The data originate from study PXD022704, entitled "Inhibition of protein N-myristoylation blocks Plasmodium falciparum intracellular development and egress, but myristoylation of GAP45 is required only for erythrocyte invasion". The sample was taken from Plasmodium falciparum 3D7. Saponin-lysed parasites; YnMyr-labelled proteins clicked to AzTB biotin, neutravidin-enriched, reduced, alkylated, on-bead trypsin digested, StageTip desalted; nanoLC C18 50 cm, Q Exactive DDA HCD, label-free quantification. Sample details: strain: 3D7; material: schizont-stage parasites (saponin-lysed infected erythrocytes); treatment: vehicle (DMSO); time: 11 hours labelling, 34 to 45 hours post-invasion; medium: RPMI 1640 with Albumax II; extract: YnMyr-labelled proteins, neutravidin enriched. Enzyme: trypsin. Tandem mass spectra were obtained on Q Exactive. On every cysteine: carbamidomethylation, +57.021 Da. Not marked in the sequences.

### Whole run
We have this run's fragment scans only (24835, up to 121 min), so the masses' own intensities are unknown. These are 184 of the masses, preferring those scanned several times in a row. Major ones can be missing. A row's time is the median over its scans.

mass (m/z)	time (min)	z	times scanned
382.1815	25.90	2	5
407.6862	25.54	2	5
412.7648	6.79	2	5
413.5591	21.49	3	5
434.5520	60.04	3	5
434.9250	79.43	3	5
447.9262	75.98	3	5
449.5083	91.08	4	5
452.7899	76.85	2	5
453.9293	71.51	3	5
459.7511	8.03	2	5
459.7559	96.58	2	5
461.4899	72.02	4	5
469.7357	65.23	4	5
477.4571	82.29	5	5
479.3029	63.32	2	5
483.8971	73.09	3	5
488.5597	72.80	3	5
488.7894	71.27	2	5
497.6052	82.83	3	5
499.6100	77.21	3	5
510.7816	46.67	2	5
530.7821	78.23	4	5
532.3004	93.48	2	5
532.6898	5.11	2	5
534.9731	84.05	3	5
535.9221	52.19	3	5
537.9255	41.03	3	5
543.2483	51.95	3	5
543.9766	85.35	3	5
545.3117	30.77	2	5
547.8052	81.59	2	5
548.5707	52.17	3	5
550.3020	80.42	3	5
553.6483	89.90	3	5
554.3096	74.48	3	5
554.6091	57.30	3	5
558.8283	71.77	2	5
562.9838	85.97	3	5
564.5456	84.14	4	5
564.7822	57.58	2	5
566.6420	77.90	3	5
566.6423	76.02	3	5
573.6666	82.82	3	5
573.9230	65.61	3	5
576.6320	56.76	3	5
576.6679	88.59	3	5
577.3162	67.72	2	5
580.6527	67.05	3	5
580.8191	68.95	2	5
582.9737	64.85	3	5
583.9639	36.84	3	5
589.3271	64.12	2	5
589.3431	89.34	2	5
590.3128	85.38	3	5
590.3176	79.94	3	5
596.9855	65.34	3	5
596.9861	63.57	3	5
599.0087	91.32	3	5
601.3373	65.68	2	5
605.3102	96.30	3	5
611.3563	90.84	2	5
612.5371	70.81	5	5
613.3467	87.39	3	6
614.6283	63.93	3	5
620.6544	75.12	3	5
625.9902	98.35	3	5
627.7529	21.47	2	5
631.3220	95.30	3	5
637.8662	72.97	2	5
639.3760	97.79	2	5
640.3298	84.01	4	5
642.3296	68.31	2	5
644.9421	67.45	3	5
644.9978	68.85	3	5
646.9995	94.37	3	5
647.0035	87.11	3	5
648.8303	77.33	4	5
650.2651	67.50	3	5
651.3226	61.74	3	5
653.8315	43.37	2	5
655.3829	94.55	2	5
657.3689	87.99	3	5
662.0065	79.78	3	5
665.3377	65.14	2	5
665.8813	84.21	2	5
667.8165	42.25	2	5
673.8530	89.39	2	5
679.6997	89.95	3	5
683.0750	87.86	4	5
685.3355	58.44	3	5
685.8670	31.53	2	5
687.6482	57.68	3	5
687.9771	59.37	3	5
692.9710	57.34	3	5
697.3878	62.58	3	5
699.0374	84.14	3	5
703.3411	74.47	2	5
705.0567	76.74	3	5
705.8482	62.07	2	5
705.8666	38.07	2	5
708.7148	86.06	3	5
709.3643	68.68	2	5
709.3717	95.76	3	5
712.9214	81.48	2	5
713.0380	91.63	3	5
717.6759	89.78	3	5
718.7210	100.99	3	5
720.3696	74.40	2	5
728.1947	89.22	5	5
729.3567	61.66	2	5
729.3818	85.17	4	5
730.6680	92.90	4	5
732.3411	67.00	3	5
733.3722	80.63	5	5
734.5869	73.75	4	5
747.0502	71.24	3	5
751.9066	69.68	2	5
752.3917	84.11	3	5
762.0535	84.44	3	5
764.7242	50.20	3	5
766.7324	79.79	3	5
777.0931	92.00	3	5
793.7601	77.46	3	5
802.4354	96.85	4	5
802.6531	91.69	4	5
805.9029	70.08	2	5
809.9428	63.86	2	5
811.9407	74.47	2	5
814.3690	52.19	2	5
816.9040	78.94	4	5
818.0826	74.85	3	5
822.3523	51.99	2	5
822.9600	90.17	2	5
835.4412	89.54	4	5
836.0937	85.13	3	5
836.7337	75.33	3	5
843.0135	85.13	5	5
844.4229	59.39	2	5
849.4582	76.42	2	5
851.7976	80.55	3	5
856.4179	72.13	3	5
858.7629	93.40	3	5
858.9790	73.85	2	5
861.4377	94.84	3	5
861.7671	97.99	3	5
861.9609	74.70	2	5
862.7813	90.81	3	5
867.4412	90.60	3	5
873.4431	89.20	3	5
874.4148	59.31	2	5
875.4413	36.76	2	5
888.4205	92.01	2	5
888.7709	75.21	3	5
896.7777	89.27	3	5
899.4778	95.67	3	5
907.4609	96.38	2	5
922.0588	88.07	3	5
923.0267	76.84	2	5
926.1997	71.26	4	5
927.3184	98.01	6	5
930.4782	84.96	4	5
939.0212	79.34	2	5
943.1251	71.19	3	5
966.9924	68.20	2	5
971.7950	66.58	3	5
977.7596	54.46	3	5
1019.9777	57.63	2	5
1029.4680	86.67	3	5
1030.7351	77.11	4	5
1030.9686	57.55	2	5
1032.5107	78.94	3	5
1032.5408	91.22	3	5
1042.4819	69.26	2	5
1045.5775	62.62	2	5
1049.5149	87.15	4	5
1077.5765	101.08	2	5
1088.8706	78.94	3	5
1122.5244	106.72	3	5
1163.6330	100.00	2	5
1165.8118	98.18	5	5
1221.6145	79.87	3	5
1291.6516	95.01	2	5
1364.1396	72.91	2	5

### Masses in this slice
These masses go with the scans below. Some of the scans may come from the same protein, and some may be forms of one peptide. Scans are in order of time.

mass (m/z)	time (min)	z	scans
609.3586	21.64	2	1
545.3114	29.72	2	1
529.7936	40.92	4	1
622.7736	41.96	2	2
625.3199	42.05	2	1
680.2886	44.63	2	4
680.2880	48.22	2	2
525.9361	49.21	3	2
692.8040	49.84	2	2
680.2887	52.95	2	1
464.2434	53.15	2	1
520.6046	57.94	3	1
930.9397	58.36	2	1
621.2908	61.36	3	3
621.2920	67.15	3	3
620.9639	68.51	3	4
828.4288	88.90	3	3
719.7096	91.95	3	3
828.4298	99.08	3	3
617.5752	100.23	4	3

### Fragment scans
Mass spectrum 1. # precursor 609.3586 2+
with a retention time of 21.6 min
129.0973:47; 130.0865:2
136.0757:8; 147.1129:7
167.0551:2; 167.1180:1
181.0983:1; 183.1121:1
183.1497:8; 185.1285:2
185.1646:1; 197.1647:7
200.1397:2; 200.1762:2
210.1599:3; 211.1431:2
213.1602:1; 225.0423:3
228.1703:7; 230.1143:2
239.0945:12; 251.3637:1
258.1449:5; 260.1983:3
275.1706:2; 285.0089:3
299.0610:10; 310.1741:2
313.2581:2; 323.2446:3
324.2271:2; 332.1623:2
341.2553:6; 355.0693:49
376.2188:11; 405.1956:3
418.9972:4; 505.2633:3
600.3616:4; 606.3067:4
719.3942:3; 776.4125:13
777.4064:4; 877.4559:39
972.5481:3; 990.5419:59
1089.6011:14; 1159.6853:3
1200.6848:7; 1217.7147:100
Identified fragments:
- y1-NH3, 130.0865
- y1, 147.1129
- internal VI-CO, 185.1646
- a2, 200.1762
- b2-H2O, 210.1599
- b2-NH3, 211.1431
- internal VI, 213.1602
- b2, 228.1703
- internal TQ, 230.1143
- y2-NH3, 258.1449
- y2, 275.1706
- a3, 313.2581
- b3-H2O, 323.2446
- b3-NH3, 324.2271
- b3, 341.2553
- y3, 376.2188
- y4, 505.2633
- precursor-H2O++, 600.3616
- y5, 606.3067
- y6, 719.3942
- y7, 776.4125
- y8, 877.4559
- y9-H2O, 972.5481
- y9, 990.5419
- y10, 1089.6011
- precursor, 1217.7147
Best match: KVITGLTETQK
How sure: near certain
Not ruled out: none close
Protein: Merozoite surface protein 1 (MSP1, Q8I0U8)

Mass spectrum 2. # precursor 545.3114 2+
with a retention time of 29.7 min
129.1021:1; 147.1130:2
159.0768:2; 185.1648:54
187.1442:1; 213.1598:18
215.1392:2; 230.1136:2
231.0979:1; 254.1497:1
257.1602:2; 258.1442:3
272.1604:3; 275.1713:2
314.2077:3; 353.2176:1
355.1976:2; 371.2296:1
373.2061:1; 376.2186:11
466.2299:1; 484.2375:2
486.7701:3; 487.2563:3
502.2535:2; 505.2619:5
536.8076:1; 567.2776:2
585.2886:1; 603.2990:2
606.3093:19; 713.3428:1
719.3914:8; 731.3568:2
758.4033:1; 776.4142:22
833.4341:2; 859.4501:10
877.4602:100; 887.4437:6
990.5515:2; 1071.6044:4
Against scan 1, this peptide measures about 128.09 Da lighter. The peaks in common include scan 1's y2, y3, y4, y5, y6, y7, y8 and y9. Shifted by that mass: scan 1's b3 to 213.1598 (b2 here).
Identified fragments:
- y1-H2O, 129.1021
- y1, 147.1130
- internal TG, 159.0768
- a2, 185.1648
- internal IT-CO, 187.1442
- b2, 213.1598
- internal IT, 215.1392
- internal TQ, 230.1136
- internal TE, 231.0979
- internal ITG-H2O, 254.1497
- y2-H2O, 257.1602
- y2-NH3, 258.1442
- internal ITG, 272.1604
- y2, 275.1713
- b3, 314.2077
- b4-H2O, 353.2176
- b4, 371.2296
- internal TGLT, 373.2061
- y3, 376.2186
- y9-H2O++, 486.7701
- y4-H2O, 487.2563
- y4, 505.2619
- y5, 606.3093
- y6, 719.3914
- y7-H2O, 758.4033
- y7, 776.4142
- y8-H2O, 859.4501
- y8, 877.4602
- y9, 990.5515
Best match: VITGLTETQK
How sure: near certain
Not ruled out: none close
Protein: Merozoite surface protein 1 (MSP1, Q8I0U8)

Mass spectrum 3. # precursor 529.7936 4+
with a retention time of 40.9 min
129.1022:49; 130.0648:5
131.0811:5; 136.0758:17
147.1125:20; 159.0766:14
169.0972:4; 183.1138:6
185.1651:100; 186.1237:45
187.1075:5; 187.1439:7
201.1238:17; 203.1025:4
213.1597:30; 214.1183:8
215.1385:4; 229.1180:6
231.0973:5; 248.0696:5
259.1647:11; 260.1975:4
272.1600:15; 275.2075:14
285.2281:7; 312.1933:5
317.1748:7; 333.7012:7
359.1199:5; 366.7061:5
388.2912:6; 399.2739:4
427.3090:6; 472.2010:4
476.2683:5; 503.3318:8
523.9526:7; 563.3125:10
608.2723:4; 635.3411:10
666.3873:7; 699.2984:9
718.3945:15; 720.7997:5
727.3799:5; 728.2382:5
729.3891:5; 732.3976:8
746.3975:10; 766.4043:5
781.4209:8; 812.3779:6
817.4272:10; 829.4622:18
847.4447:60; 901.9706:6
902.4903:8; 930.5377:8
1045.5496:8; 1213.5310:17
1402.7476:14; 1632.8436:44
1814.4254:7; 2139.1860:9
Relative to scan 2, this peptide measures about 1026.54 Da heavier. Shared peaks include scan 2's b2 and y1. Shifted by that mass: scan 2's y3 to 1402.7476 (y12 here), y5 to 1632.8436 (y14 here).
Identified fragments:
- y1-H2O, 129.1022
- y1, 147.1125
- a2, 185.1651
- b2, 213.1597
- internal ITG, 272.1600
- y2, 275.2075
- internal NDE, 359.1199
- y3, 388.2912
- internal LNDE, 472.2010
- y17+++, 635.3411
- y6, 746.3975
- y13++, 766.4043
- y16++, 901.9706
- y8, 930.5377
- y9, 1045.5496
- y12, 1402.7476
- y14, 1632.8436
Best match: VITGLTETQKN[+0.9840]ALNDEIKK
How sure: very likely
Not ruled out: none close
Protein: Merozoite surface protein 1 (MSP1, Q8I0U8)

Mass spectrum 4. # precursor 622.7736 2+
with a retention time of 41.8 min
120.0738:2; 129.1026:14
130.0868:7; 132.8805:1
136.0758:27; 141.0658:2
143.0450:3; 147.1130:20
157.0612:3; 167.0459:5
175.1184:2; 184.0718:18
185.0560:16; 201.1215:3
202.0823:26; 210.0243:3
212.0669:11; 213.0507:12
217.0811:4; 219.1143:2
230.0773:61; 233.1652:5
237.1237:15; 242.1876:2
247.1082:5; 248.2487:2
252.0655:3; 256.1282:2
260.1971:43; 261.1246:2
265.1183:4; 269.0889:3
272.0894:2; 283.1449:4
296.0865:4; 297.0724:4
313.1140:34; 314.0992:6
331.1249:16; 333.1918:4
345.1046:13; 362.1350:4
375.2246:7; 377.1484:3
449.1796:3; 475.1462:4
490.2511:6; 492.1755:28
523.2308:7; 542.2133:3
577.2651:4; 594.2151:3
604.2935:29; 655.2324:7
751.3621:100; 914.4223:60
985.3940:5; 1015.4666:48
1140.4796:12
Identified fragments:
- y1-H2O, 129.1026
- y1-NH3, 130.0868
- imm Y, 136.0758
- y1, 147.1130
- a2, 202.0823
- b2-H2O, 212.0669
- b2-NH3, 213.0507
- internal DT, 217.0811
- b2, 230.0773
- internal TY-CO, 237.1237
- y2-H2O, 242.1876
- internal TY-H2O, 247.1082
- y2, 260.1971
- internal TY, 265.1183
- b3-H2O, 313.1140
- b3-NH3, 314.0992
- b3, 331.1249
- internal NDD, 345.1046
- y3, 375.2246
- internal FND, 377.1484
- y4, 490.2511
- internal FNDD, 492.1755
- y5, 604.2935
- y6, 751.3621
- y7, 914.4223
- y8, 1015.4666
Best match: NDTYFNDDIK
How sure: near certain
Not ruled out: none close
Protein: Merozoite surface protein 1 (MSP1, Q8I0U8)

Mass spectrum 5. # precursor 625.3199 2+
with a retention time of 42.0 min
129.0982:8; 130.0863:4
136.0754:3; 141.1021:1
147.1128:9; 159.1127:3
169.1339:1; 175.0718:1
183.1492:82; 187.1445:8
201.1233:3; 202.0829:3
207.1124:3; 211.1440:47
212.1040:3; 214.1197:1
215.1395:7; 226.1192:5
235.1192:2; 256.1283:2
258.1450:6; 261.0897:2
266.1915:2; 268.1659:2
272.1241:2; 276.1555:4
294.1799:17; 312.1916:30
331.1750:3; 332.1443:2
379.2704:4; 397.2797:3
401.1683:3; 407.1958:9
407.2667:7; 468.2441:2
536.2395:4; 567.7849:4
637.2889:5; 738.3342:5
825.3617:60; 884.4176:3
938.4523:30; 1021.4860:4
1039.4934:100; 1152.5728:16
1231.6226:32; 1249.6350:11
Identified fragments:
- y1-NH3, 130.0863
- y1, 147.1128
- a2, 183.1492
- internal LT-CO, 187.1445
- internal IS, 201.1233
- b2, 211.1440
- internal LT, 215.1395
- y2-H2O, 258.1450
- internal EM, 261.0897
- y2, 276.1555
- b3-H2O, 294.1799
- b3, 312.1916
- internal TTE, 332.1443
- y3, 407.1958
- b4-H2O, 407.2667
- y4, 536.2395
- y10-H2O++, 567.7849
- y5, 637.2889
- y6, 738.3342
- y7, 825.3617
- y8, 938.4523
- y9-H2O, 1021.4860
- y9, 1039.4934
- y10, 1152.5728
- precursor, 1249.6350
Best match: PLTISTTEMEK
How sure: near certain
Not ruled out: none close
Protein: Merozoite surface protein 1 (MSP1, Q8I0U8)

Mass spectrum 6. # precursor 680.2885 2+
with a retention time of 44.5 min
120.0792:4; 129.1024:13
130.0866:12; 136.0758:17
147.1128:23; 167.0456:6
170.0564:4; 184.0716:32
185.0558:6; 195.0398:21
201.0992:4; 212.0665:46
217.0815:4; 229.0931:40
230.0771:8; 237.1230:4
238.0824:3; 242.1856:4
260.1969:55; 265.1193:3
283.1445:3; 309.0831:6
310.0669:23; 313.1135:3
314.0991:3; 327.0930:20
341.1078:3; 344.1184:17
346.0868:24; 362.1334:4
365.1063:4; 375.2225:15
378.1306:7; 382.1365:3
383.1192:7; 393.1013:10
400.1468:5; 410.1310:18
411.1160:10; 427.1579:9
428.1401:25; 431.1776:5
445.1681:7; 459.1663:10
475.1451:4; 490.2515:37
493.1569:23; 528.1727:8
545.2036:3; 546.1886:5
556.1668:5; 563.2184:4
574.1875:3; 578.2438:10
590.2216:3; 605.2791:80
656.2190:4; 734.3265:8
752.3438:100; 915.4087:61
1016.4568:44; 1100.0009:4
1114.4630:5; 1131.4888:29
Relative to scan 4, the neutral mass is about 115.03 Da heavier. Recurring here: that scan's y1, y2, y3 and y4.
Identified fragments:
- imm F, 120.0792
- y1-H2O, 129.1024
- y1-NH3, 130.0866
- imm Y, 136.0758
- y1, 147.1128
- a2, 201.0992
- b2-NH3, 212.0665
- internal DT, 217.0815
- b2, 229.0931
- internal ND, 230.0771
- internal TY-CO, 237.1230
- y2-H2O, 242.1856
- y2, 260.1969
- internal TY, 265.1193
- b3-NH3, 327.0930
- b3, 344.1184
- internal N[+0.9840]DD, 346.0868
- y3, 375.2225
- internal FN[+0.9840]D, 378.1306
- b4-H2O, 427.1579
- b4-NH3, 428.1401
- b4, 445.1681
- y4, 490.2515
- internal FN[+0.9840]DD, 493.1569
- b5-H2O, 590.2216
- y5, 605.2791
- y6, 752.3438
- y7, 915.4087
- y8, 1016.4568
- y9-NH3, 1114.4630
- y9, 1131.4888
Best match: NNDTYFN[+0.9840]DDIK
How sure: near certain
Not ruled out: none close
Protein: Merozoite surface protein 1 (MSP1, Q8I0U8)

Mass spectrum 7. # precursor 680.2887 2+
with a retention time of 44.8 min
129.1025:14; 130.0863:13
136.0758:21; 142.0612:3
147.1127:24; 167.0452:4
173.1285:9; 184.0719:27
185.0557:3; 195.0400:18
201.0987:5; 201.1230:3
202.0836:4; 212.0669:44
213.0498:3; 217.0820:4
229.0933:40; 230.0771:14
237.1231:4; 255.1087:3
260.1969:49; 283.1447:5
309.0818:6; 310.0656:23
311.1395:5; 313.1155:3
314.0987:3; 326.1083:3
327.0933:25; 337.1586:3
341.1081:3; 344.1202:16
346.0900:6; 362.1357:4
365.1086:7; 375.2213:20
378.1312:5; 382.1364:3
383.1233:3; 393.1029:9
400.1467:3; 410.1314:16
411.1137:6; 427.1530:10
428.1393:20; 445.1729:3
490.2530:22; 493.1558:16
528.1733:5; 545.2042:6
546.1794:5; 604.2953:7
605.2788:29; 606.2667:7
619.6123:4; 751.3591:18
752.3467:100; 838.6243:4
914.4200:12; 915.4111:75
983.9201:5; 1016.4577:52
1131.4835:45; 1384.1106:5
The same precursor as scan 6 and at about the same time. The peaks in common include scan 6's y2, y3, y4, y5, y6, y7, y8 and y9.
Identified fragments:
- y1-H2O, 129.1025
- y1-NH3, 130.0863
- imm Y, 136.0758
- y1, 147.1127
- a2, 201.0987
- internal ND-CO, 202.0836
- b2-NH3, 212.0669
- internal DT, 217.0820
- b2, 229.0933
- internal ND, 230.0771
- y2, 260.1969
- internal YF-CO, 283.1447
- internal YF, 311.1395
- b3-H2O, 326.1083
- b3-NH3, 327.0933
- b3, 344.1202
- internal N[+0.9840]DD, 346.0900
- y3, 375.2213
- internal FN[+0.9840]D, 378.1312
- b4-H2O, 427.1530
- b4-NH3, 428.1393
- b4, 445.1729
- y4, 490.2530
- internal FN[+0.9840]DD, 493.1558
- y5, 605.2788
- y6, 752.3467
- y7, 915.4111
- y8, 1016.4577
- y9, 1131.4835
Best match: NNDTYFN[+0.9840]DDIK
How sure: near certain
Not ruled out: none close
Protein: Merozoite surface protein 1 (MSP1, Q8I0U8)

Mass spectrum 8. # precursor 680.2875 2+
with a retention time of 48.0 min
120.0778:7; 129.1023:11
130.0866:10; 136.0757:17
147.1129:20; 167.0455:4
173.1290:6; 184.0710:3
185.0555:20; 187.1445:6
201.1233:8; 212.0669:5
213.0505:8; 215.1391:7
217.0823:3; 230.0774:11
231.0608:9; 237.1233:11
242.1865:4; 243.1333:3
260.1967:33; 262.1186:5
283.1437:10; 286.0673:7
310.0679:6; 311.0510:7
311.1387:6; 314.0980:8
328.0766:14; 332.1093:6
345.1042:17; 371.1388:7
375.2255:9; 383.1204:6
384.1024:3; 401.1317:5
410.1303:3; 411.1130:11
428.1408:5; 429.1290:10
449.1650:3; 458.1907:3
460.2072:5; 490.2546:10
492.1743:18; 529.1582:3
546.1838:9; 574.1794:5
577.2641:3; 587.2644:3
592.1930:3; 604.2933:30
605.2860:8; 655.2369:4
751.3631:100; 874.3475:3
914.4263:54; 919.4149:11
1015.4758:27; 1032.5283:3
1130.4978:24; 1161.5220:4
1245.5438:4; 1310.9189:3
Same precursor as scan 6, but 4 min later. A modification may sit on another residue here, which would move the fragments between the two sites. Recurring here: scan 6's y1, y2, y3 and y4.
Identified fragments:
- y1-H2O, 129.1023
- y1-NH3, 130.0866
- imm Y, 136.0757
- y1, 147.1129
- b2-H2O, 212.0669
- b2-NH3, 213.0505
- internal DT, 217.0823
- b2, 230.0774
- internal N[+0.9840]D, 231.0608
- y2-H2O, 242.1865
- y2, 260.1967
- internal FN, 262.1186
- internal YF-CO, 283.1437
- internal YF, 311.1387
- internal N[+0.9840]DT-H2O, 314.0980
- b3-NH3, 328.0766
- internal N[+0.9840]DT, 332.1093
- b3, 345.1042
- y3, 375.2255
- b4-H2O, 428.1408
- b4-NH3, 429.1290
- internal NDDI, 458.1907
- y4, 490.2546
- internal FNDD, 492.1743
- y5-NH3, 587.2644
- b5-NH3, 592.1930
- y5, 604.2933
- y6, 751.3631
- y7, 914.4263
- y8, 1015.4758
- y9, 1130.4978
Best match: NN[+0.9840]DTYFNDDIK
How sure: likely
Not ruled out: N[+0.9840]NDTYFNDDIK - long shot
Protein: Merozoite surface protein 1 (MSP1, Q8I0U8)

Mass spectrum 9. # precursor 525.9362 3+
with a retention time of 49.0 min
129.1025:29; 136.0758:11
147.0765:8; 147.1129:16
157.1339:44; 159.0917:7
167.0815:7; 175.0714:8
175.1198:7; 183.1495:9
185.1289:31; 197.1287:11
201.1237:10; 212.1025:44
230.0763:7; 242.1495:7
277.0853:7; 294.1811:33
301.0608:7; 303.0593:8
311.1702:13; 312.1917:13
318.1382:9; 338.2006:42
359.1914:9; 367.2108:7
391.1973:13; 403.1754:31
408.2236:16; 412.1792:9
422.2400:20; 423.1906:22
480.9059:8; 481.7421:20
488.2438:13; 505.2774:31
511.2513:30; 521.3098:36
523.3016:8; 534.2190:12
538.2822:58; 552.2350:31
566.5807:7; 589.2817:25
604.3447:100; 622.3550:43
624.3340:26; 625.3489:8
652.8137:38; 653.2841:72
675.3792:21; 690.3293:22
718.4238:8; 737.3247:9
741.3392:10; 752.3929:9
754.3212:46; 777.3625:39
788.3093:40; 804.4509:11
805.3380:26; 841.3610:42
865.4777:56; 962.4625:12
Identified fragments:
- y1-H2O, 129.1025
- y1, 147.1129
- b2, 197.1287
- internal IS, 201.1237
- y3++, 212.1025
- internal EM[+15.9949], 277.0853
- internal PLT-H2O, 294.1811
- b3, 311.1702
- internal PLT, 312.1917
- y5-H2O++, 318.1382
- y3-CH4SO, 359.1914
- b4-NH3, 391.1973
- b4, 408.2236
- y7-H2O++, 412.1792
- internal PNPL, 422.2400
- y3, 423.1906
- b5, 521.3098
- y4-H2O, 534.2190
- y4, 552.2350
- y5-CH4SO, 589.2817
- b6-H2O, 604.3447
- b6, 622.3550
- y5, 653.2841
- y12++, 690.3293
- b7-NH3, 718.4238
- y6, 754.3212
- y7-CH4SO, 777.3625
- b8-H2O, 804.4509
- y7, 841.3610
Best match: VPNPLTISTTEM[+15.9949]EK
How sure: near certain
Not ruled out: none close
Protein: Merozoite surface protein 1 (MSP1, Q8I0U8)
Probable co-eluting peptide: ALLQLSYNK/2 at m/z 525.30, with b2 185.1289, y4 511.2513, y5 624.3340, y6 752.3929, y7 865.4777

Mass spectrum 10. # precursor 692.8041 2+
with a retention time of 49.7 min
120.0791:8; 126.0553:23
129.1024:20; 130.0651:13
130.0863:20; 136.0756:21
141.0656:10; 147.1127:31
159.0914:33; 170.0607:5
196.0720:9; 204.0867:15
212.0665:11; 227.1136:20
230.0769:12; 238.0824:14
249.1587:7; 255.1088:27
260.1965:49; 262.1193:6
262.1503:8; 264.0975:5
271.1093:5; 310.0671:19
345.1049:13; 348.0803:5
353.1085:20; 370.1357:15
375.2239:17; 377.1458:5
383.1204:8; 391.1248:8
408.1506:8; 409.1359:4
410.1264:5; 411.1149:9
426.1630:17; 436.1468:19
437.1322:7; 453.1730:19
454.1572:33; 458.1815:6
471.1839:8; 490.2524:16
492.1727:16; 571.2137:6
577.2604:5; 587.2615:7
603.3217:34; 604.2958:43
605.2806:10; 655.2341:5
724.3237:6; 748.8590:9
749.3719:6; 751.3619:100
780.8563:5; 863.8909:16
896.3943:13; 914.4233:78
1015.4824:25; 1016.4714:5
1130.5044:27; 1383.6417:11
Against scan 7, this peptide measures about 25.03 Da heavier. The peaks in common include that scan's y1, y2, y3 and y4.
Identified fragments:
- imm F, 120.0791
- y1-H2O, 129.1024
- y1-NH3, 130.0863
- imm Y, 136.0756
- b1, 141.0656
- y1, 147.1127
- a2, 227.1136
- internal ND, 230.0769
- b2-NH3, 238.0824
- b2, 255.1088
- y2, 260.1965
- internal FN, 262.1193
- internal NDD, 345.1049
- b3-NH3, 353.1085
- b3, 370.1357
- y3, 375.2239
- internal FND, 377.1458
- b4-H2O, 453.1730
- b4-NH3, 454.1572
- b4, 471.1839
- y4, 490.2524
- internal FNDD, 492.1727
- y5-NH3, 587.2615
- y5, 604.2958
- y6, 751.3619
- y7, 914.4233
- y8, 1015.4824
- y9, 1130.5044
Best match: [+26.0157]-NNDTYFNDDIK
How sure: very likely
Not ruled out: none close
Protein: Merozoite surface protein 1 (MSP1, Q8I0U8)

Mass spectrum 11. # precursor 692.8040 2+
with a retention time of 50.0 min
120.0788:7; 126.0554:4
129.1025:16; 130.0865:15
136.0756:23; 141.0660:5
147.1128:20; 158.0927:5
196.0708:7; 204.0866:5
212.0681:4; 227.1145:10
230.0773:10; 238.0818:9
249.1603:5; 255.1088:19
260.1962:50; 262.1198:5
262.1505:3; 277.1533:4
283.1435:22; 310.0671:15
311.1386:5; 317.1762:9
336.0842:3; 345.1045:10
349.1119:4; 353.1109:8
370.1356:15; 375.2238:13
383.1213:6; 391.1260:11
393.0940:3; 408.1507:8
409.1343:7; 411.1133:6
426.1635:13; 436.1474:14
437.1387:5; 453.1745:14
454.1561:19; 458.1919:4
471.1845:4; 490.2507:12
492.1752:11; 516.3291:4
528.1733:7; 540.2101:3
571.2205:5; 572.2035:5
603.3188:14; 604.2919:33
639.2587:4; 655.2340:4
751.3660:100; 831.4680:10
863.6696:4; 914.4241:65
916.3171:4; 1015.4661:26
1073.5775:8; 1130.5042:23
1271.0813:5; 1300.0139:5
The same precursor as scan 10 and at about the same time. Shared peaks include that scan's y2, y3, y4, y5, y6, y7, y8 and y9.
Identified fragments:
- imm F, 120.0788
- y1-H2O, 129.1025
- y1-NH3, 130.0865
- imm Y, 136.0756
- b1, 141.0660
- y1, 147.1128
- a2, 227.1145
- internal ND, 230.0773
- b2-NH3, 238.0818
- b2, 255.1088
- y2, 260.1962
- internal FN, 262.1198
- internal YF-CO, 283.1435
- internal YF, 311.1386
- internal NDD, 345.1045
- b3-NH3, 353.1109
- b3, 370.1356
- y3, 375.2238
- b4-H2O, 453.1745
- b4-NH3, 454.1561
- internal NDDI, 458.1919
- b4, 471.1845
- y4, 490.2507
- internal FNDD, 492.1752
- internal YFND, 540.2101
- y5, 604.2919
- y6, 751.3660
- y7, 914.4241
- y8, 1015.4661
- y9, 1130.5042
Best match: [+26.0157]-NNDTYFNDDIK
How sure: very likely
Not ruled out: none close
Protein: Merozoite surface protein 1 (MSP1, Q8I0U8)

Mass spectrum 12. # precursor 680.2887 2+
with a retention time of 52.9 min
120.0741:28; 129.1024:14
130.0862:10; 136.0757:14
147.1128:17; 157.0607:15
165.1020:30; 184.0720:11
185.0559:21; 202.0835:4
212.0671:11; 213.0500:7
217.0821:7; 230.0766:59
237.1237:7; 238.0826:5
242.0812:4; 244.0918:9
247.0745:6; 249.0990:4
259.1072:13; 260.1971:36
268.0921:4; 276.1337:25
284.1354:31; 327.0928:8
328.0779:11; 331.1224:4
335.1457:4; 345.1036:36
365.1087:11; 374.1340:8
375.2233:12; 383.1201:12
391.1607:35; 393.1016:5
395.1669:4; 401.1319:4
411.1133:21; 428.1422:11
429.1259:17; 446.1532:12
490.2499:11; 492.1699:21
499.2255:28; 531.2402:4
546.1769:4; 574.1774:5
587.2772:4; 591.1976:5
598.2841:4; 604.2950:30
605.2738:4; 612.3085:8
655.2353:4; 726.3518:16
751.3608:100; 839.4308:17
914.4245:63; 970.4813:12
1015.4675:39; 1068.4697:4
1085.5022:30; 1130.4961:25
The same precursor as scan 7, but 8 min later. A modification may sit on another residue here, which would move the fragments between the two sites. The peaks in common include scan 7's y1, y2, y3 and y4.
Identified fragments:
- y1-H2O, 129.1024
- y1-NH3, 130.0862
- imm Y, 136.0757
- y1, 147.1128
- a2, 202.0835
- b2-H2O, 212.0671
- b2-NH3, 213.0500
- internal DT, 217.0821
- b2, 230.0766
- y2, 260.1971
- b3-H2O, 327.0928
- b3-NH3, 328.0779
- internal NDT, 331.1224
- b3, 345.1036
- y3, 375.2233
- b4-H2O, 428.1422
- b4-NH3, 429.1259
- b4, 446.1532
- y4, 490.2499
- internal FNDD, 492.1699
- b5-H2O, 591.1976
- y5, 604.2950
- y6, 751.3608
- y7, 914.4245
- y8, 1015.4675
- y9, 1130.4961
Best match: N[+0.9840]NDTYFNDDIK
How sure: toss-up
Not ruled out: NN[+0.9840]DTYFNDDIK - toss-up
Protein: Merozoite surface protein 1 (MSP1, Q8I0U8)

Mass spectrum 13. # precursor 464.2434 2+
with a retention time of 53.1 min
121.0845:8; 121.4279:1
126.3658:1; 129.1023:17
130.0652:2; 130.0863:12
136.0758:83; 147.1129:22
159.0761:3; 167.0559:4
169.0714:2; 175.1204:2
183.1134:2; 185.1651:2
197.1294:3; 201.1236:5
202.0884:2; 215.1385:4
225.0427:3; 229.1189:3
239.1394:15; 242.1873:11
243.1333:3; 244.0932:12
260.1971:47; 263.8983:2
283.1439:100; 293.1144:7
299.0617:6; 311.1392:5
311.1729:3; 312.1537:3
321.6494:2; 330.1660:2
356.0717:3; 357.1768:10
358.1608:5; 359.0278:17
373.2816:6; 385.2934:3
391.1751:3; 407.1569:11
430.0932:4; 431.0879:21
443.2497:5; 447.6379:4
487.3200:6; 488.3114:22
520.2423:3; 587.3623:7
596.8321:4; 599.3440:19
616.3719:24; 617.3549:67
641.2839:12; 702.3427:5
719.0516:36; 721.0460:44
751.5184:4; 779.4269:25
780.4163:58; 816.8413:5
Identified fragments:
- y1-H2O, 129.1023
- y1-NH3, 130.0863
- imm Y, 136.0758
- y1, 147.1129
- internal N[+0.9840]I-CO, 201.1236
- internal N[+0.9840]I, 229.1189
- y2-H2O, 242.1873
- y2, 260.1971
- a2, 283.1439
- internal YE, 293.1144
- b2, 311.1392
- internal EN[+0.9840]I, 358.1608
- y3, 373.2816
- y4, 488.3114
- y5-H2O, 599.3440
- y5, 617.3549
- y6, 780.4163
Best match: FYEN[+0.9840]ILK
How sure: near certain
Not ruled out: none close
Protein: Merozoite surface protein 1 (MSP1, Q8I0U8)

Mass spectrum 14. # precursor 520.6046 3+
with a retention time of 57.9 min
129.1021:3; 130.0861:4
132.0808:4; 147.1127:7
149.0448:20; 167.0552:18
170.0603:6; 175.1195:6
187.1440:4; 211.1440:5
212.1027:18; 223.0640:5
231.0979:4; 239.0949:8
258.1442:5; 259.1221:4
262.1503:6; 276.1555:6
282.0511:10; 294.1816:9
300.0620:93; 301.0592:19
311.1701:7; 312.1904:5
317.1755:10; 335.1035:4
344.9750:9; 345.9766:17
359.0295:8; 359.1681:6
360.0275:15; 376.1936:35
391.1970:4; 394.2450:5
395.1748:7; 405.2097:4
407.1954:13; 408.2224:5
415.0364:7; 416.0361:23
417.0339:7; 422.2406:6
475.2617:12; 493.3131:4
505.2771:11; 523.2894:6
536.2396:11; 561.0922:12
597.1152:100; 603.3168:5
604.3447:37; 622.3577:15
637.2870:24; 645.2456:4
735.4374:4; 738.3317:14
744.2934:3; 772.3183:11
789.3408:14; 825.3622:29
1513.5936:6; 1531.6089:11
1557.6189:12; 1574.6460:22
Compared with scan 9, this peptide measures about 15.99 Da lighter. The peaks in common include that scan's b3, b4, b6 and y1. Shifted by that mass: scan 9's y3 to 407.1954, y4 to 536.2396, y5 to 637.2870, y6 to 738.3317, y7 to 825.3622.
Identified fragments:
- y1-H2O, 129.1021
- y1-NH3, 130.0861
- y1, 147.1127
- y2-H2O, 258.1442
- y2, 276.1555
- internal PLT-H2O, 294.1816
- b3, 311.1701
- internal PLT, 312.1904
- b4-NH3, 391.1970
- y3, 407.1954
- b4, 408.2224
- internal PNPL, 422.2406
- internal PNPLT, 523.2894
- y4, 536.2396
- b6-H2O, 604.3447
- b6, 622.3577
- y5, 637.2870
- b7, 735.4374
- y6, 738.3317
- y7, 825.3622
Best match: VPNPLTISTTEMEK
How sure: near certain
Not ruled out: none close
Protein: Merozoite surface protein 1 (MSP1, Q8I0U8)

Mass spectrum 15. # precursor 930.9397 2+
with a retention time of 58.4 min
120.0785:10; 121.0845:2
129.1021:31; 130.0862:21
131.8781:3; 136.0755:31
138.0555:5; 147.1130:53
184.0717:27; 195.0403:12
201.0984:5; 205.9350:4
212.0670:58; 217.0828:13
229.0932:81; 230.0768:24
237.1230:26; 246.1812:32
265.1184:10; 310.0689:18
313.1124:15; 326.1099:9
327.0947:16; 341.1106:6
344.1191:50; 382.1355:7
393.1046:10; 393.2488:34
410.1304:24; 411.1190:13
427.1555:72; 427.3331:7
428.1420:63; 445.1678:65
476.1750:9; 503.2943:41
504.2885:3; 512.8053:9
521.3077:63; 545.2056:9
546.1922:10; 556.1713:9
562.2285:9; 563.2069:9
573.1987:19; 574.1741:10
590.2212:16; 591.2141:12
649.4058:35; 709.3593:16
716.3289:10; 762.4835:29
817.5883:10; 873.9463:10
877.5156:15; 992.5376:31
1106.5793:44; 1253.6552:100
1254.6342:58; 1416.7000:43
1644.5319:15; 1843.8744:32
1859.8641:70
Relative to scan 7, this peptide measures about 501.30 Da heavier. Recurring here: scan 7's b2, b3, b4 and y1. Shifted by that mass: scan 7's y5 to 1106.5793 (y9 here), y6 to 1253.6552 (y10 here), y7 to 1416.7000 (y11 here).
Identified fragments:
- imm F, 120.0785
- y1-H2O, 129.1021
- y1-NH3, 130.0862
- imm Y, 136.0755
- y1, 147.1130
- a2, 201.0984
- b2-NH3, 212.0670
- internal DT, 217.0828
- b2, 229.0932
- internal ND, 230.0768
- internal TY-CO, 237.1230
- y2, 246.1812
- internal TY, 265.1184
- b3-H2O, 326.1099
- b3-NH3, 327.0947
- b3, 344.1191
- y3, 393.2488
- b4-H2O, 427.1555
- b4-NH3, 428.1420
- b4, 445.1678
- y4-H2O, 503.2943
- y4-NH3, 504.2885
- y4, 521.3077
- b5-H2O, 590.2212
- y5, 649.4058
- y6, 762.4835
- y7, 877.5156
- y8, 992.5376
- y9, 1106.5793
- y10, 1253.6552
- y11, 1416.7000
Best match: NNDTYFNDDIKQFVK
How sure: near certain
Not ruled out: none close
Protein: Merozoite surface protein 1 (MSP1, Q8I0U8)

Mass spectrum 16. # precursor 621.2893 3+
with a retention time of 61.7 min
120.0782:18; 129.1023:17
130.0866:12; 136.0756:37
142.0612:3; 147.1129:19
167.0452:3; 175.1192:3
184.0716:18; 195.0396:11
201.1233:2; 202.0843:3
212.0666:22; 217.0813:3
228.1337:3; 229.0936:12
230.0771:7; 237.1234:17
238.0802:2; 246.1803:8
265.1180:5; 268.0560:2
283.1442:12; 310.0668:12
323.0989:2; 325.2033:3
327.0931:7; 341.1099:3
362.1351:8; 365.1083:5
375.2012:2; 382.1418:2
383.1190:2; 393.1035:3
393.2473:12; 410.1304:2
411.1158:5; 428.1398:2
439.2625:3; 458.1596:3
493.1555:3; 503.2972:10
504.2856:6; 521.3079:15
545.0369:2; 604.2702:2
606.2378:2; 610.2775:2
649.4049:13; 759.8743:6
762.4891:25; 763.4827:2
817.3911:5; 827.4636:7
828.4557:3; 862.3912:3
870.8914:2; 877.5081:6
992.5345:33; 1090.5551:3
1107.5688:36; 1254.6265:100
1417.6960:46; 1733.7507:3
Compared with scan 15, this peptide measures about 0.98 Da heavier. Recurring here: scan 15's y1, y2, y3, y4, y5, y6, y7 and y8. Moved by the same mass: scan 15's y9 to 1107.5688, y10 to 1254.6265, y11 to 1417.6960.
Identified fragments:
- imm F, 120.0782
- y1-H2O, 129.1023
- y1-NH3, 130.0866
- imm Y, 136.0756
- y1, 147.1129
- b2-NH3, 212.0666
- internal DT, 217.0813
- b2, 229.0936
- internal ND, 230.0771
- internal TY-CO, 237.1234
- y2, 246.1803
- internal TY, 265.1180
- y5++, 325.2033
- b3-NH3, 327.0931
- internal QFV, 375.2012
- y3, 393.2473
- b4-NH3, 428.1398
- y7++, 439.2625
- internal FN[+0.9840]DD, 493.1555
- y4-H2O, 503.2972
- y4-NH3, 504.2856
- y4, 521.3079
- y5, 649.4049
- y12++, 759.8743
- y6, 762.4891
- y13++, 817.3911
- y7, 877.5081
- y8, 992.5345
- y9-NH3, 1090.5551
- y9, 1107.5688
- y10, 1254.6265
- y11, 1417.6960
Best match: NNDTYFN[+0.9840]DDIKQFVK
How sure: near certain
Not ruled out: none close
Protein: Merozoite surface protein 1 (MSP1, Q8I0U8)

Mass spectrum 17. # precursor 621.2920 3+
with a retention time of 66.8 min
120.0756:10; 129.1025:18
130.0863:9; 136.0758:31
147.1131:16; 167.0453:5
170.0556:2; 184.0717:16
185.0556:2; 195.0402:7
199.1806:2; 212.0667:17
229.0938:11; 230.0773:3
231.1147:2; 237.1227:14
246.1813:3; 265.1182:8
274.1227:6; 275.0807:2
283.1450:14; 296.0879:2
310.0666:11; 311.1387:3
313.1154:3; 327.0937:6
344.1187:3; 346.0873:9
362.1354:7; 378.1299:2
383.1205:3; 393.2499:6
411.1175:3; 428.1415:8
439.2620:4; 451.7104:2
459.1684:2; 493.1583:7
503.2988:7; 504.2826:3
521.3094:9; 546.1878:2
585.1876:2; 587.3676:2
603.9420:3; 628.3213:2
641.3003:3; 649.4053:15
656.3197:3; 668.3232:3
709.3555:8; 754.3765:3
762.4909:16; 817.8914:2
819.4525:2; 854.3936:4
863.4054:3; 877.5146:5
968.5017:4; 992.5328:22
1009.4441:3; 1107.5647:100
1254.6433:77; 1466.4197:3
Same precursor as scan 16, but 5 min later. The peaks in common include that scan's y4, y5, y6, y7, y7++, y8, y9 and y10.
Identified fragments:
- y1-H2O, 129.1025
- y1-NH3, 130.0863
- imm Y, 136.0758
- y1, 147.1131
- b2-NH3, 212.0667
- b2, 229.0938
- internal ND, 230.0773
- internal TY-CO, 237.1227
- y2, 246.1813
- internal TY, 265.1182
- internal YF-CO, 283.1450
- internal YF, 311.1387
- b3-NH3, 327.0937
- b3, 344.1187
- internal N[+0.9840]DD, 346.0873
- internal FN[+0.9840]D, 378.1299
- y3, 393.2499
- b4-NH3, 428.1415
- y7++, 439.2620
- internal FN[+0.9840]DD, 493.1583
- y4-H2O, 503.2988
- y4-NH3, 504.2826
- y4, 521.3094
- y5, 649.4053
- y11++, 709.3555
- y6, 762.4909
- y7, 877.5146
- y8, 992.5328
- y9, 1107.5647
- y10, 1254.6433
Best match: NNDTYFN[+0.9840]DDIKQFVK
How sure: near certain
Not ruled out: none close
Protein: Merozoite surface protein 1 (MSP1, Q8I0U8)

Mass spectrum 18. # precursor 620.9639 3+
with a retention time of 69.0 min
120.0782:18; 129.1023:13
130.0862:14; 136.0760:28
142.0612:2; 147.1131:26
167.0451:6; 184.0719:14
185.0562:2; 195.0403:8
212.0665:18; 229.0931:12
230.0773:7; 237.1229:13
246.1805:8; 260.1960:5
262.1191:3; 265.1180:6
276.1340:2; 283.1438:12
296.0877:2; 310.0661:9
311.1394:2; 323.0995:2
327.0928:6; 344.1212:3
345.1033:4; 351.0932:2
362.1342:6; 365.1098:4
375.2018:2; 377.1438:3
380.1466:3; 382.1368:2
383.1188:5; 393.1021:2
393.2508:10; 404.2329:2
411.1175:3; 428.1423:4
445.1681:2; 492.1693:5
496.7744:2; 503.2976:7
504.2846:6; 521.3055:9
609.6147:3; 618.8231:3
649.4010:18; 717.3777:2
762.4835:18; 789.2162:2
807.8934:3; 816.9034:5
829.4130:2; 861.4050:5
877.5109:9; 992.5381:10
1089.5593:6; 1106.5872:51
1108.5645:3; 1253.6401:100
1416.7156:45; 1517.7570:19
Same neutral mass as scan 15, in a different charge state, but 11 min later. Recurring here: that scan's y4, y5, y6, y7, y8, y9, y10 and y11.
Identified fragments:
- imm F, 120.0782
- y1-H2O, 129.1023
- y1-NH3, 130.0862
- imm Y, 136.0760
- y1, 147.1131
- b2-NH3, 212.0665
- b2, 229.0931
- internal ND, 230.0773
- internal TY-CO, 237.1229
- y2, 246.1805
- internal FN, 262.1191
- internal TY, 265.1180
- internal QF, 276.1340
- internal YF-CO, 283.1438
- internal YF, 311.1394
- b3-NH3, 327.0928
- b3, 344.1212
- internal NDD, 345.1033
- internal DTY-H2O, 362.1342
- internal QFV, 375.2018
- internal FND, 377.1438
- internal DTY, 380.1466
- y3, 393.2508
- b4-NH3, 428.1423
- b4, 445.1681
- internal FNDD, 492.1693
- y8++, 496.7744
- y4-H2O, 503.2976
- y4-NH3, 504.2846
- y4, 521.3055
- y10-NH3++, 618.8231
- y5, 649.4010
- y6, 762.4835
- y13-H2O++, 807.8934
- y13++, 816.9034
- y7, 877.5109
- y8, 992.5381
- y9-NH3, 1089.5593
- y9, 1106.5872
- y10, 1253.6401
- y11, 1416.7156
- y12, 1517.7570
Best match: NNDTYFNDDIKQFVK
How sure: near certain
Not ruled out: none close
Protein: Merozoite surface protein 1 (MSP1, Q8I0U8)

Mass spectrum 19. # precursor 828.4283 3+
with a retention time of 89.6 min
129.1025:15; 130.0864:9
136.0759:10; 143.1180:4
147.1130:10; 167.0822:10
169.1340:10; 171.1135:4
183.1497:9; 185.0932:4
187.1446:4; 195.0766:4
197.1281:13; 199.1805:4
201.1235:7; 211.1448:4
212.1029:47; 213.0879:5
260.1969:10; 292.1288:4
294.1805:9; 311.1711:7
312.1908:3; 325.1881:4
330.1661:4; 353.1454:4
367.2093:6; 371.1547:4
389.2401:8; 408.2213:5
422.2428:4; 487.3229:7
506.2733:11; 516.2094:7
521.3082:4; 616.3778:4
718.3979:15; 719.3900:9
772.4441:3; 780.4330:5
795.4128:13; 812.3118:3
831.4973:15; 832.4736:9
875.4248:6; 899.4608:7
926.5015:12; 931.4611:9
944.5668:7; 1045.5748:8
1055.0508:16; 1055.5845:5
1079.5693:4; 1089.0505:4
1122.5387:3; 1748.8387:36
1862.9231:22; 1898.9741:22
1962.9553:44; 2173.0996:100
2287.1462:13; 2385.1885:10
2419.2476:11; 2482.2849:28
Against scan 9, the neutral mass is about 907.48 Da heavier. The peaks in common include scan 9's b2, b3, b4, b5 and y1. Moved by the same mass: scan 9's y7 to 1748.8387 (y14 here).
Identified fragments:
- y1-H2O, 129.1025
- y1-NH3, 130.0864
- imm Y, 136.0759
- y1, 147.1130
- a2, 169.1340
- internal PL-CO, 183.1497
- y3++, 187.1446
- b2, 197.1281
- internal IS, 201.1235
- internal PL, 211.1448
- internal PN, 212.1029
- y2, 260.1969
- internal PLT-H2O, 294.1805
- b3, 311.1711
- internal PLT, 312.1908
- internal NPL, 325.1881
- b4, 408.2213
- y4, 487.3229
- b5, 521.3082
- y5, 616.3778
- y15-CH4SO++, 899.4608
- y7, 926.5015
- y15++, 931.4611
- y14, 1748.8387
- y16-CH4SO, 1898.9741
- y16, 1962.9553
- y18, 2173.0996
- y19, 2287.1462
Best match: VPNPLTISTTEM[+15.9949]EKFYENILK
How sure: near certain
Not ruled out: none close
Protein: Merozoite surface protein 1 (MSP1, Q8I0U8)

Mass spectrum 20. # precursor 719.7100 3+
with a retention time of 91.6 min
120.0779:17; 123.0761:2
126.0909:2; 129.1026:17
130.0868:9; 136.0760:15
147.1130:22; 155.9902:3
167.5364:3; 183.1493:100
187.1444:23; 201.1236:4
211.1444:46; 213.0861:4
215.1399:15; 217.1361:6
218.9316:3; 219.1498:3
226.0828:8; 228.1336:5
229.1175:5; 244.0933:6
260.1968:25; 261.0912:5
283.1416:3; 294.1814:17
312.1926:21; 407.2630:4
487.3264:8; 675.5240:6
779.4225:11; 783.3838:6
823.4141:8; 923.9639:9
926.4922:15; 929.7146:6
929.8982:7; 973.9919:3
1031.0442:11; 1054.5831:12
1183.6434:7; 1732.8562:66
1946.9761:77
Against scan 5, the neutral mass is about 907.48 Da heavier. The peaks in common include scan 5's b2, b3 and y1. Shifted by that mass: that scan's y2 to 1183.6434 (y9 here), y7 to 1732.8562 (y14 here), y9 to 1946.9761 (y16 here).
Identified fragments:
- imm F, 120.0779
- y1-H2O, 129.1026
- y1-NH3, 130.0868
- imm Y, 136.0760
- y1, 147.1130
- a2, 183.1493
- y3++, 187.1444
- internal IS, 201.1236
- b2, 211.1444
- internal LT, 215.1399
- internal EN-H2O, 226.0828
- internal NI, 228.1336
- internal EN, 244.0933
- y2, 260.1968
- internal EM, 261.0912
- b3-H2O, 294.1814
- b3, 312.1926
- b4-H2O, 407.2630
- y4, 487.3264
- y6, 779.4225
- y13++, 823.4141
- y7, 926.4922
- y16++, 973.9919
- y8, 1054.5831
- y9, 1183.6434
- y14, 1732.8562
- y16, 1946.9761
Best match: PLTISTTEMEKFYENILK
How sure: near certain
Not ruled out: none close
Protein: Merozoite surface protein 1 (MSP1, Q8I0U8)

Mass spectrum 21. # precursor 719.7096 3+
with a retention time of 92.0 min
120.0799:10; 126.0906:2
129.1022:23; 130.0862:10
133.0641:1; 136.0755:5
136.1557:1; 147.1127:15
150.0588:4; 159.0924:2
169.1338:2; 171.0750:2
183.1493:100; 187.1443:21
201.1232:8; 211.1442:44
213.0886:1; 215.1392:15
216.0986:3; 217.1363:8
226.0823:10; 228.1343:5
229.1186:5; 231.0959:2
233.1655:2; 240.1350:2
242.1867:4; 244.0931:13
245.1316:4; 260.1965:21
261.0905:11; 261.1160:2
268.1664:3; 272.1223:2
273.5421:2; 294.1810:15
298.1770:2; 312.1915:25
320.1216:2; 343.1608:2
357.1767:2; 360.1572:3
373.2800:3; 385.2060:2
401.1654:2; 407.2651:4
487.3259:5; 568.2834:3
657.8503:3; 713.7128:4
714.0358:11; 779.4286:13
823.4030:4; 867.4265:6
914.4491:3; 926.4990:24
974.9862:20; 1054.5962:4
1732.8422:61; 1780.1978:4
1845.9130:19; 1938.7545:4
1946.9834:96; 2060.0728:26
Same precursor as scan 20 and at about the same time. The peaks in common include that scan's y3++, y4, y6, y7, y8, y13++, y14 and y16.
Identified fragments:
- imm F, 120.0799
- y1-H2O, 129.1022
- y1-NH3, 130.0862
- imm Y, 136.0755
- y1, 147.1127
- a2, 183.1493
- y3++, 187.1443
- internal IS, 201.1232
- b2, 211.1442
- internal TE-H2O, 213.0886
- internal LT, 215.1392
- internal EN-CO, 216.0986
- internal EN-H2O, 226.0823
- internal NI, 228.1343
- internal TE, 231.0959
- y2-H2O, 242.1867
- internal EN, 244.0931
- y2, 260.1965
- internal EM, 261.0905
- b3-H2O, 294.1810
- b3, 312.1915
- internal ENI, 357.1767
- y3, 373.2800
- b4-H2O, 407.2651
- y4, 487.3259
- y10++, 657.8503
- precursor-H2O+++, 713.7128
- precursor-NH3+++, 714.0358
- y6, 779.4286
- y13++, 823.4030
- y7, 926.4990
- y8, 1054.5962
- y14, 1732.8422
- y15, 1845.9130
- y16, 1946.9834
- y17, 2060.0728
Best match: PLTISTTEMEKFYENILK
How sure: near certain
Not ruled out: none close
Protein: Merozoite surface protein 1 (MSP1, Q8I0U8)

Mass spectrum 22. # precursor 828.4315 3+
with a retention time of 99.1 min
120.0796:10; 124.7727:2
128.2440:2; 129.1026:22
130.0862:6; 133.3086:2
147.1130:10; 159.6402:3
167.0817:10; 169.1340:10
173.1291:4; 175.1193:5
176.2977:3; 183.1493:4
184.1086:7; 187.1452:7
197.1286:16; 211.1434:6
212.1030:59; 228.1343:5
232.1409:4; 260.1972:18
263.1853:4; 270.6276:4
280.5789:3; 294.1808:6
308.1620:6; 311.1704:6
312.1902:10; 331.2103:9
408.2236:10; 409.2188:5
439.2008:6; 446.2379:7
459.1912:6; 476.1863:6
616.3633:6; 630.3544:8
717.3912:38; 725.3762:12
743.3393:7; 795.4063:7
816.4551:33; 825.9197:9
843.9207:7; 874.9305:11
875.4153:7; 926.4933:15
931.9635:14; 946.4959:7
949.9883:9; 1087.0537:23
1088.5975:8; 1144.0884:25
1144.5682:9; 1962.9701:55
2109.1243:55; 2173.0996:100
The same precursor as scan 19, but 9 min later. The peaks in common include that scan's b4, y1, y2, y3++, y5, y7, y16 and y18.
Identified fragments:
- imm F, 120.0796
- y1-H2O, 129.1026
- y1-NH3, 130.0862
- y1, 147.1130
- a2, 169.1340
- internal PL-CO, 183.1493
- internal PN-CO, 184.1086
- y3++, 187.1452
- b2, 197.1286
- internal PL, 211.1434
- internal PN, 212.1030
- internal NI, 228.1343
- y2, 260.1972
- internal PLT-H2O, 294.1808
- b3, 311.1704
- internal PLT, 312.1902
- b4, 408.2236
- y5, 616.3633
- y20+++, 795.4063
- b15-H2O++, 843.9207
- y14++, 874.9305
- y7, 926.4933
- y18++, 1087.0537
- y19++, 1144.0884
- y16, 1962.9701
- y18, 2173.0996
Best match: VPNPLTISTTEM[+15.9949]EKFYENILK
How sure: near certain
Not ruled out: none close
Protein: Merozoite surface protein 1 (MSP1, Q8I0U8)

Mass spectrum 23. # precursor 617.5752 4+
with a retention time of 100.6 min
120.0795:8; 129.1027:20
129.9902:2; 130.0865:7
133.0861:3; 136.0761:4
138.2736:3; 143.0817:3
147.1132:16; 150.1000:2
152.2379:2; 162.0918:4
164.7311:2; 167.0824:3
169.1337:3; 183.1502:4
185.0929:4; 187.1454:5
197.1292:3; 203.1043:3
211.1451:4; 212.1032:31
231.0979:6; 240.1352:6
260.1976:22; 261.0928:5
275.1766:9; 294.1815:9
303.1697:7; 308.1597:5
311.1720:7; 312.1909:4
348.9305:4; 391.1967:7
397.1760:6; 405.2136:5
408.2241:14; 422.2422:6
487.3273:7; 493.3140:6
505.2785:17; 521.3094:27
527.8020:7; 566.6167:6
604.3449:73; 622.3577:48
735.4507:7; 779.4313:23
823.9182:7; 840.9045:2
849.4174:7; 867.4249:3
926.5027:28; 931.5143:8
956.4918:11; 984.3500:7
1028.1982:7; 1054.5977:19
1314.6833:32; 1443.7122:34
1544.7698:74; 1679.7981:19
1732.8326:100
Compared with scan 19, this peptide measures about 15.99 Da lighter. Shared peaks include that scan's b3, b4, b5, y1, y2, y3++, y4 and y7.
Identified fragments:
- imm F, 120.0795
- y1-H2O, 129.1027
- y1-NH3, 130.0865
- imm Y, 136.0761
- y1, 147.1132
- a2, 169.1337
- internal PL-CO, 183.1502
- internal TT-H2O, 185.0929
- y3++, 187.1454
- b2, 197.1292
- internal TT, 203.1043
- internal PL, 211.1451
- internal PN, 212.1032
- internal TE, 231.0979
- y2, 260.1976
- internal EM, 261.0928
- internal PLT-H2O, 294.1815
- b3, 311.1720
- internal PLT, 312.1909
- b4-NH3, 391.1967
- internal EKF, 405.2136
- b4, 408.2241
- internal PNPL, 422.2422
- y4, 487.3273
- a5, 493.3140
- b5, 521.3094
- y8++, 527.8020
- b6-H2O, 604.3449
- b6, 622.3577
- y6, 779.4313
- y7, 926.5027
- y8, 1054.5977
- y10, 1314.6833
- y11, 1443.7122
- y12, 1544.7698
Best match: VPNPLTISTTEMEKFYENILK
How sure: near certain
Not ruled out: none close
Protein: Merozoite surface protein 1 (MSP1, Q8I0U8)

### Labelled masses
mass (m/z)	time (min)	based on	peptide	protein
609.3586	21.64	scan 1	KVITGLTETQK	MSP1
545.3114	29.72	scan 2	VITGLTETQK	MSP1
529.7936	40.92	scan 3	VITGLTETQKN[+0.9840]ALNDEIKK	MSP1
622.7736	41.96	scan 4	NDTYFNDDIK	MSP1
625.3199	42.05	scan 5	PLTISTTEMEK	MSP1
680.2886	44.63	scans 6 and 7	NNDTYFN[+0.9840]DDIK	MSP1
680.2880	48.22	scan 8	NN[+0.9840]DTYFNDDIK (site uncertain)	MSP1
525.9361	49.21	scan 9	VPNPLTISTTEM[+15.9949]EK	MSP1
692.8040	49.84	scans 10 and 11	[+26.0157]-NNDTYFNDDIK	MSP1
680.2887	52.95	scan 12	N[+0.9840]NDTYFNDDIK (site uncertain)	MSP1
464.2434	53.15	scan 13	FYEN[+0.9840]ILK	MSP1
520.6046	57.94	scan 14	VPNPLTISTTEMEK	MSP1
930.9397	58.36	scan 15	NNDTYFNDDIKQFVK	MSP1
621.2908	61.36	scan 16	NNDTYFN[+0.9840]DDIKQFVK	MSP1
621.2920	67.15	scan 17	NNDTYFN[+0.9840]DDIKQFVK	MSP1
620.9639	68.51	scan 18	NNDTYFNDDIKQFVK	MSP1
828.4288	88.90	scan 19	VPNPLTISTTEM[+15.9949]EKFYENILK	MSP1
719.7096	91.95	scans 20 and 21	PLTISTTEMEKFYENILK	MSP1
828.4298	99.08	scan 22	VPNPLTISTTEM[+15.9949]EKFYENILK	MSP1
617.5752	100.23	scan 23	VPNPLTISTTEMEKFYENILK	MSP1

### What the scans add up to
- Scans 1, 2, 3, 4, 5, 6, 7, 8, 9, 10, 11, 12, 13, 14, 15, 16, 17, 18, 19, 20, 21, 22 and 23: 11 peptides of Merozoite surface protein 1 (MSP1, Q8I0U8). These scans cover residues 988-1023 and 1027-1046 of its 1720 residues.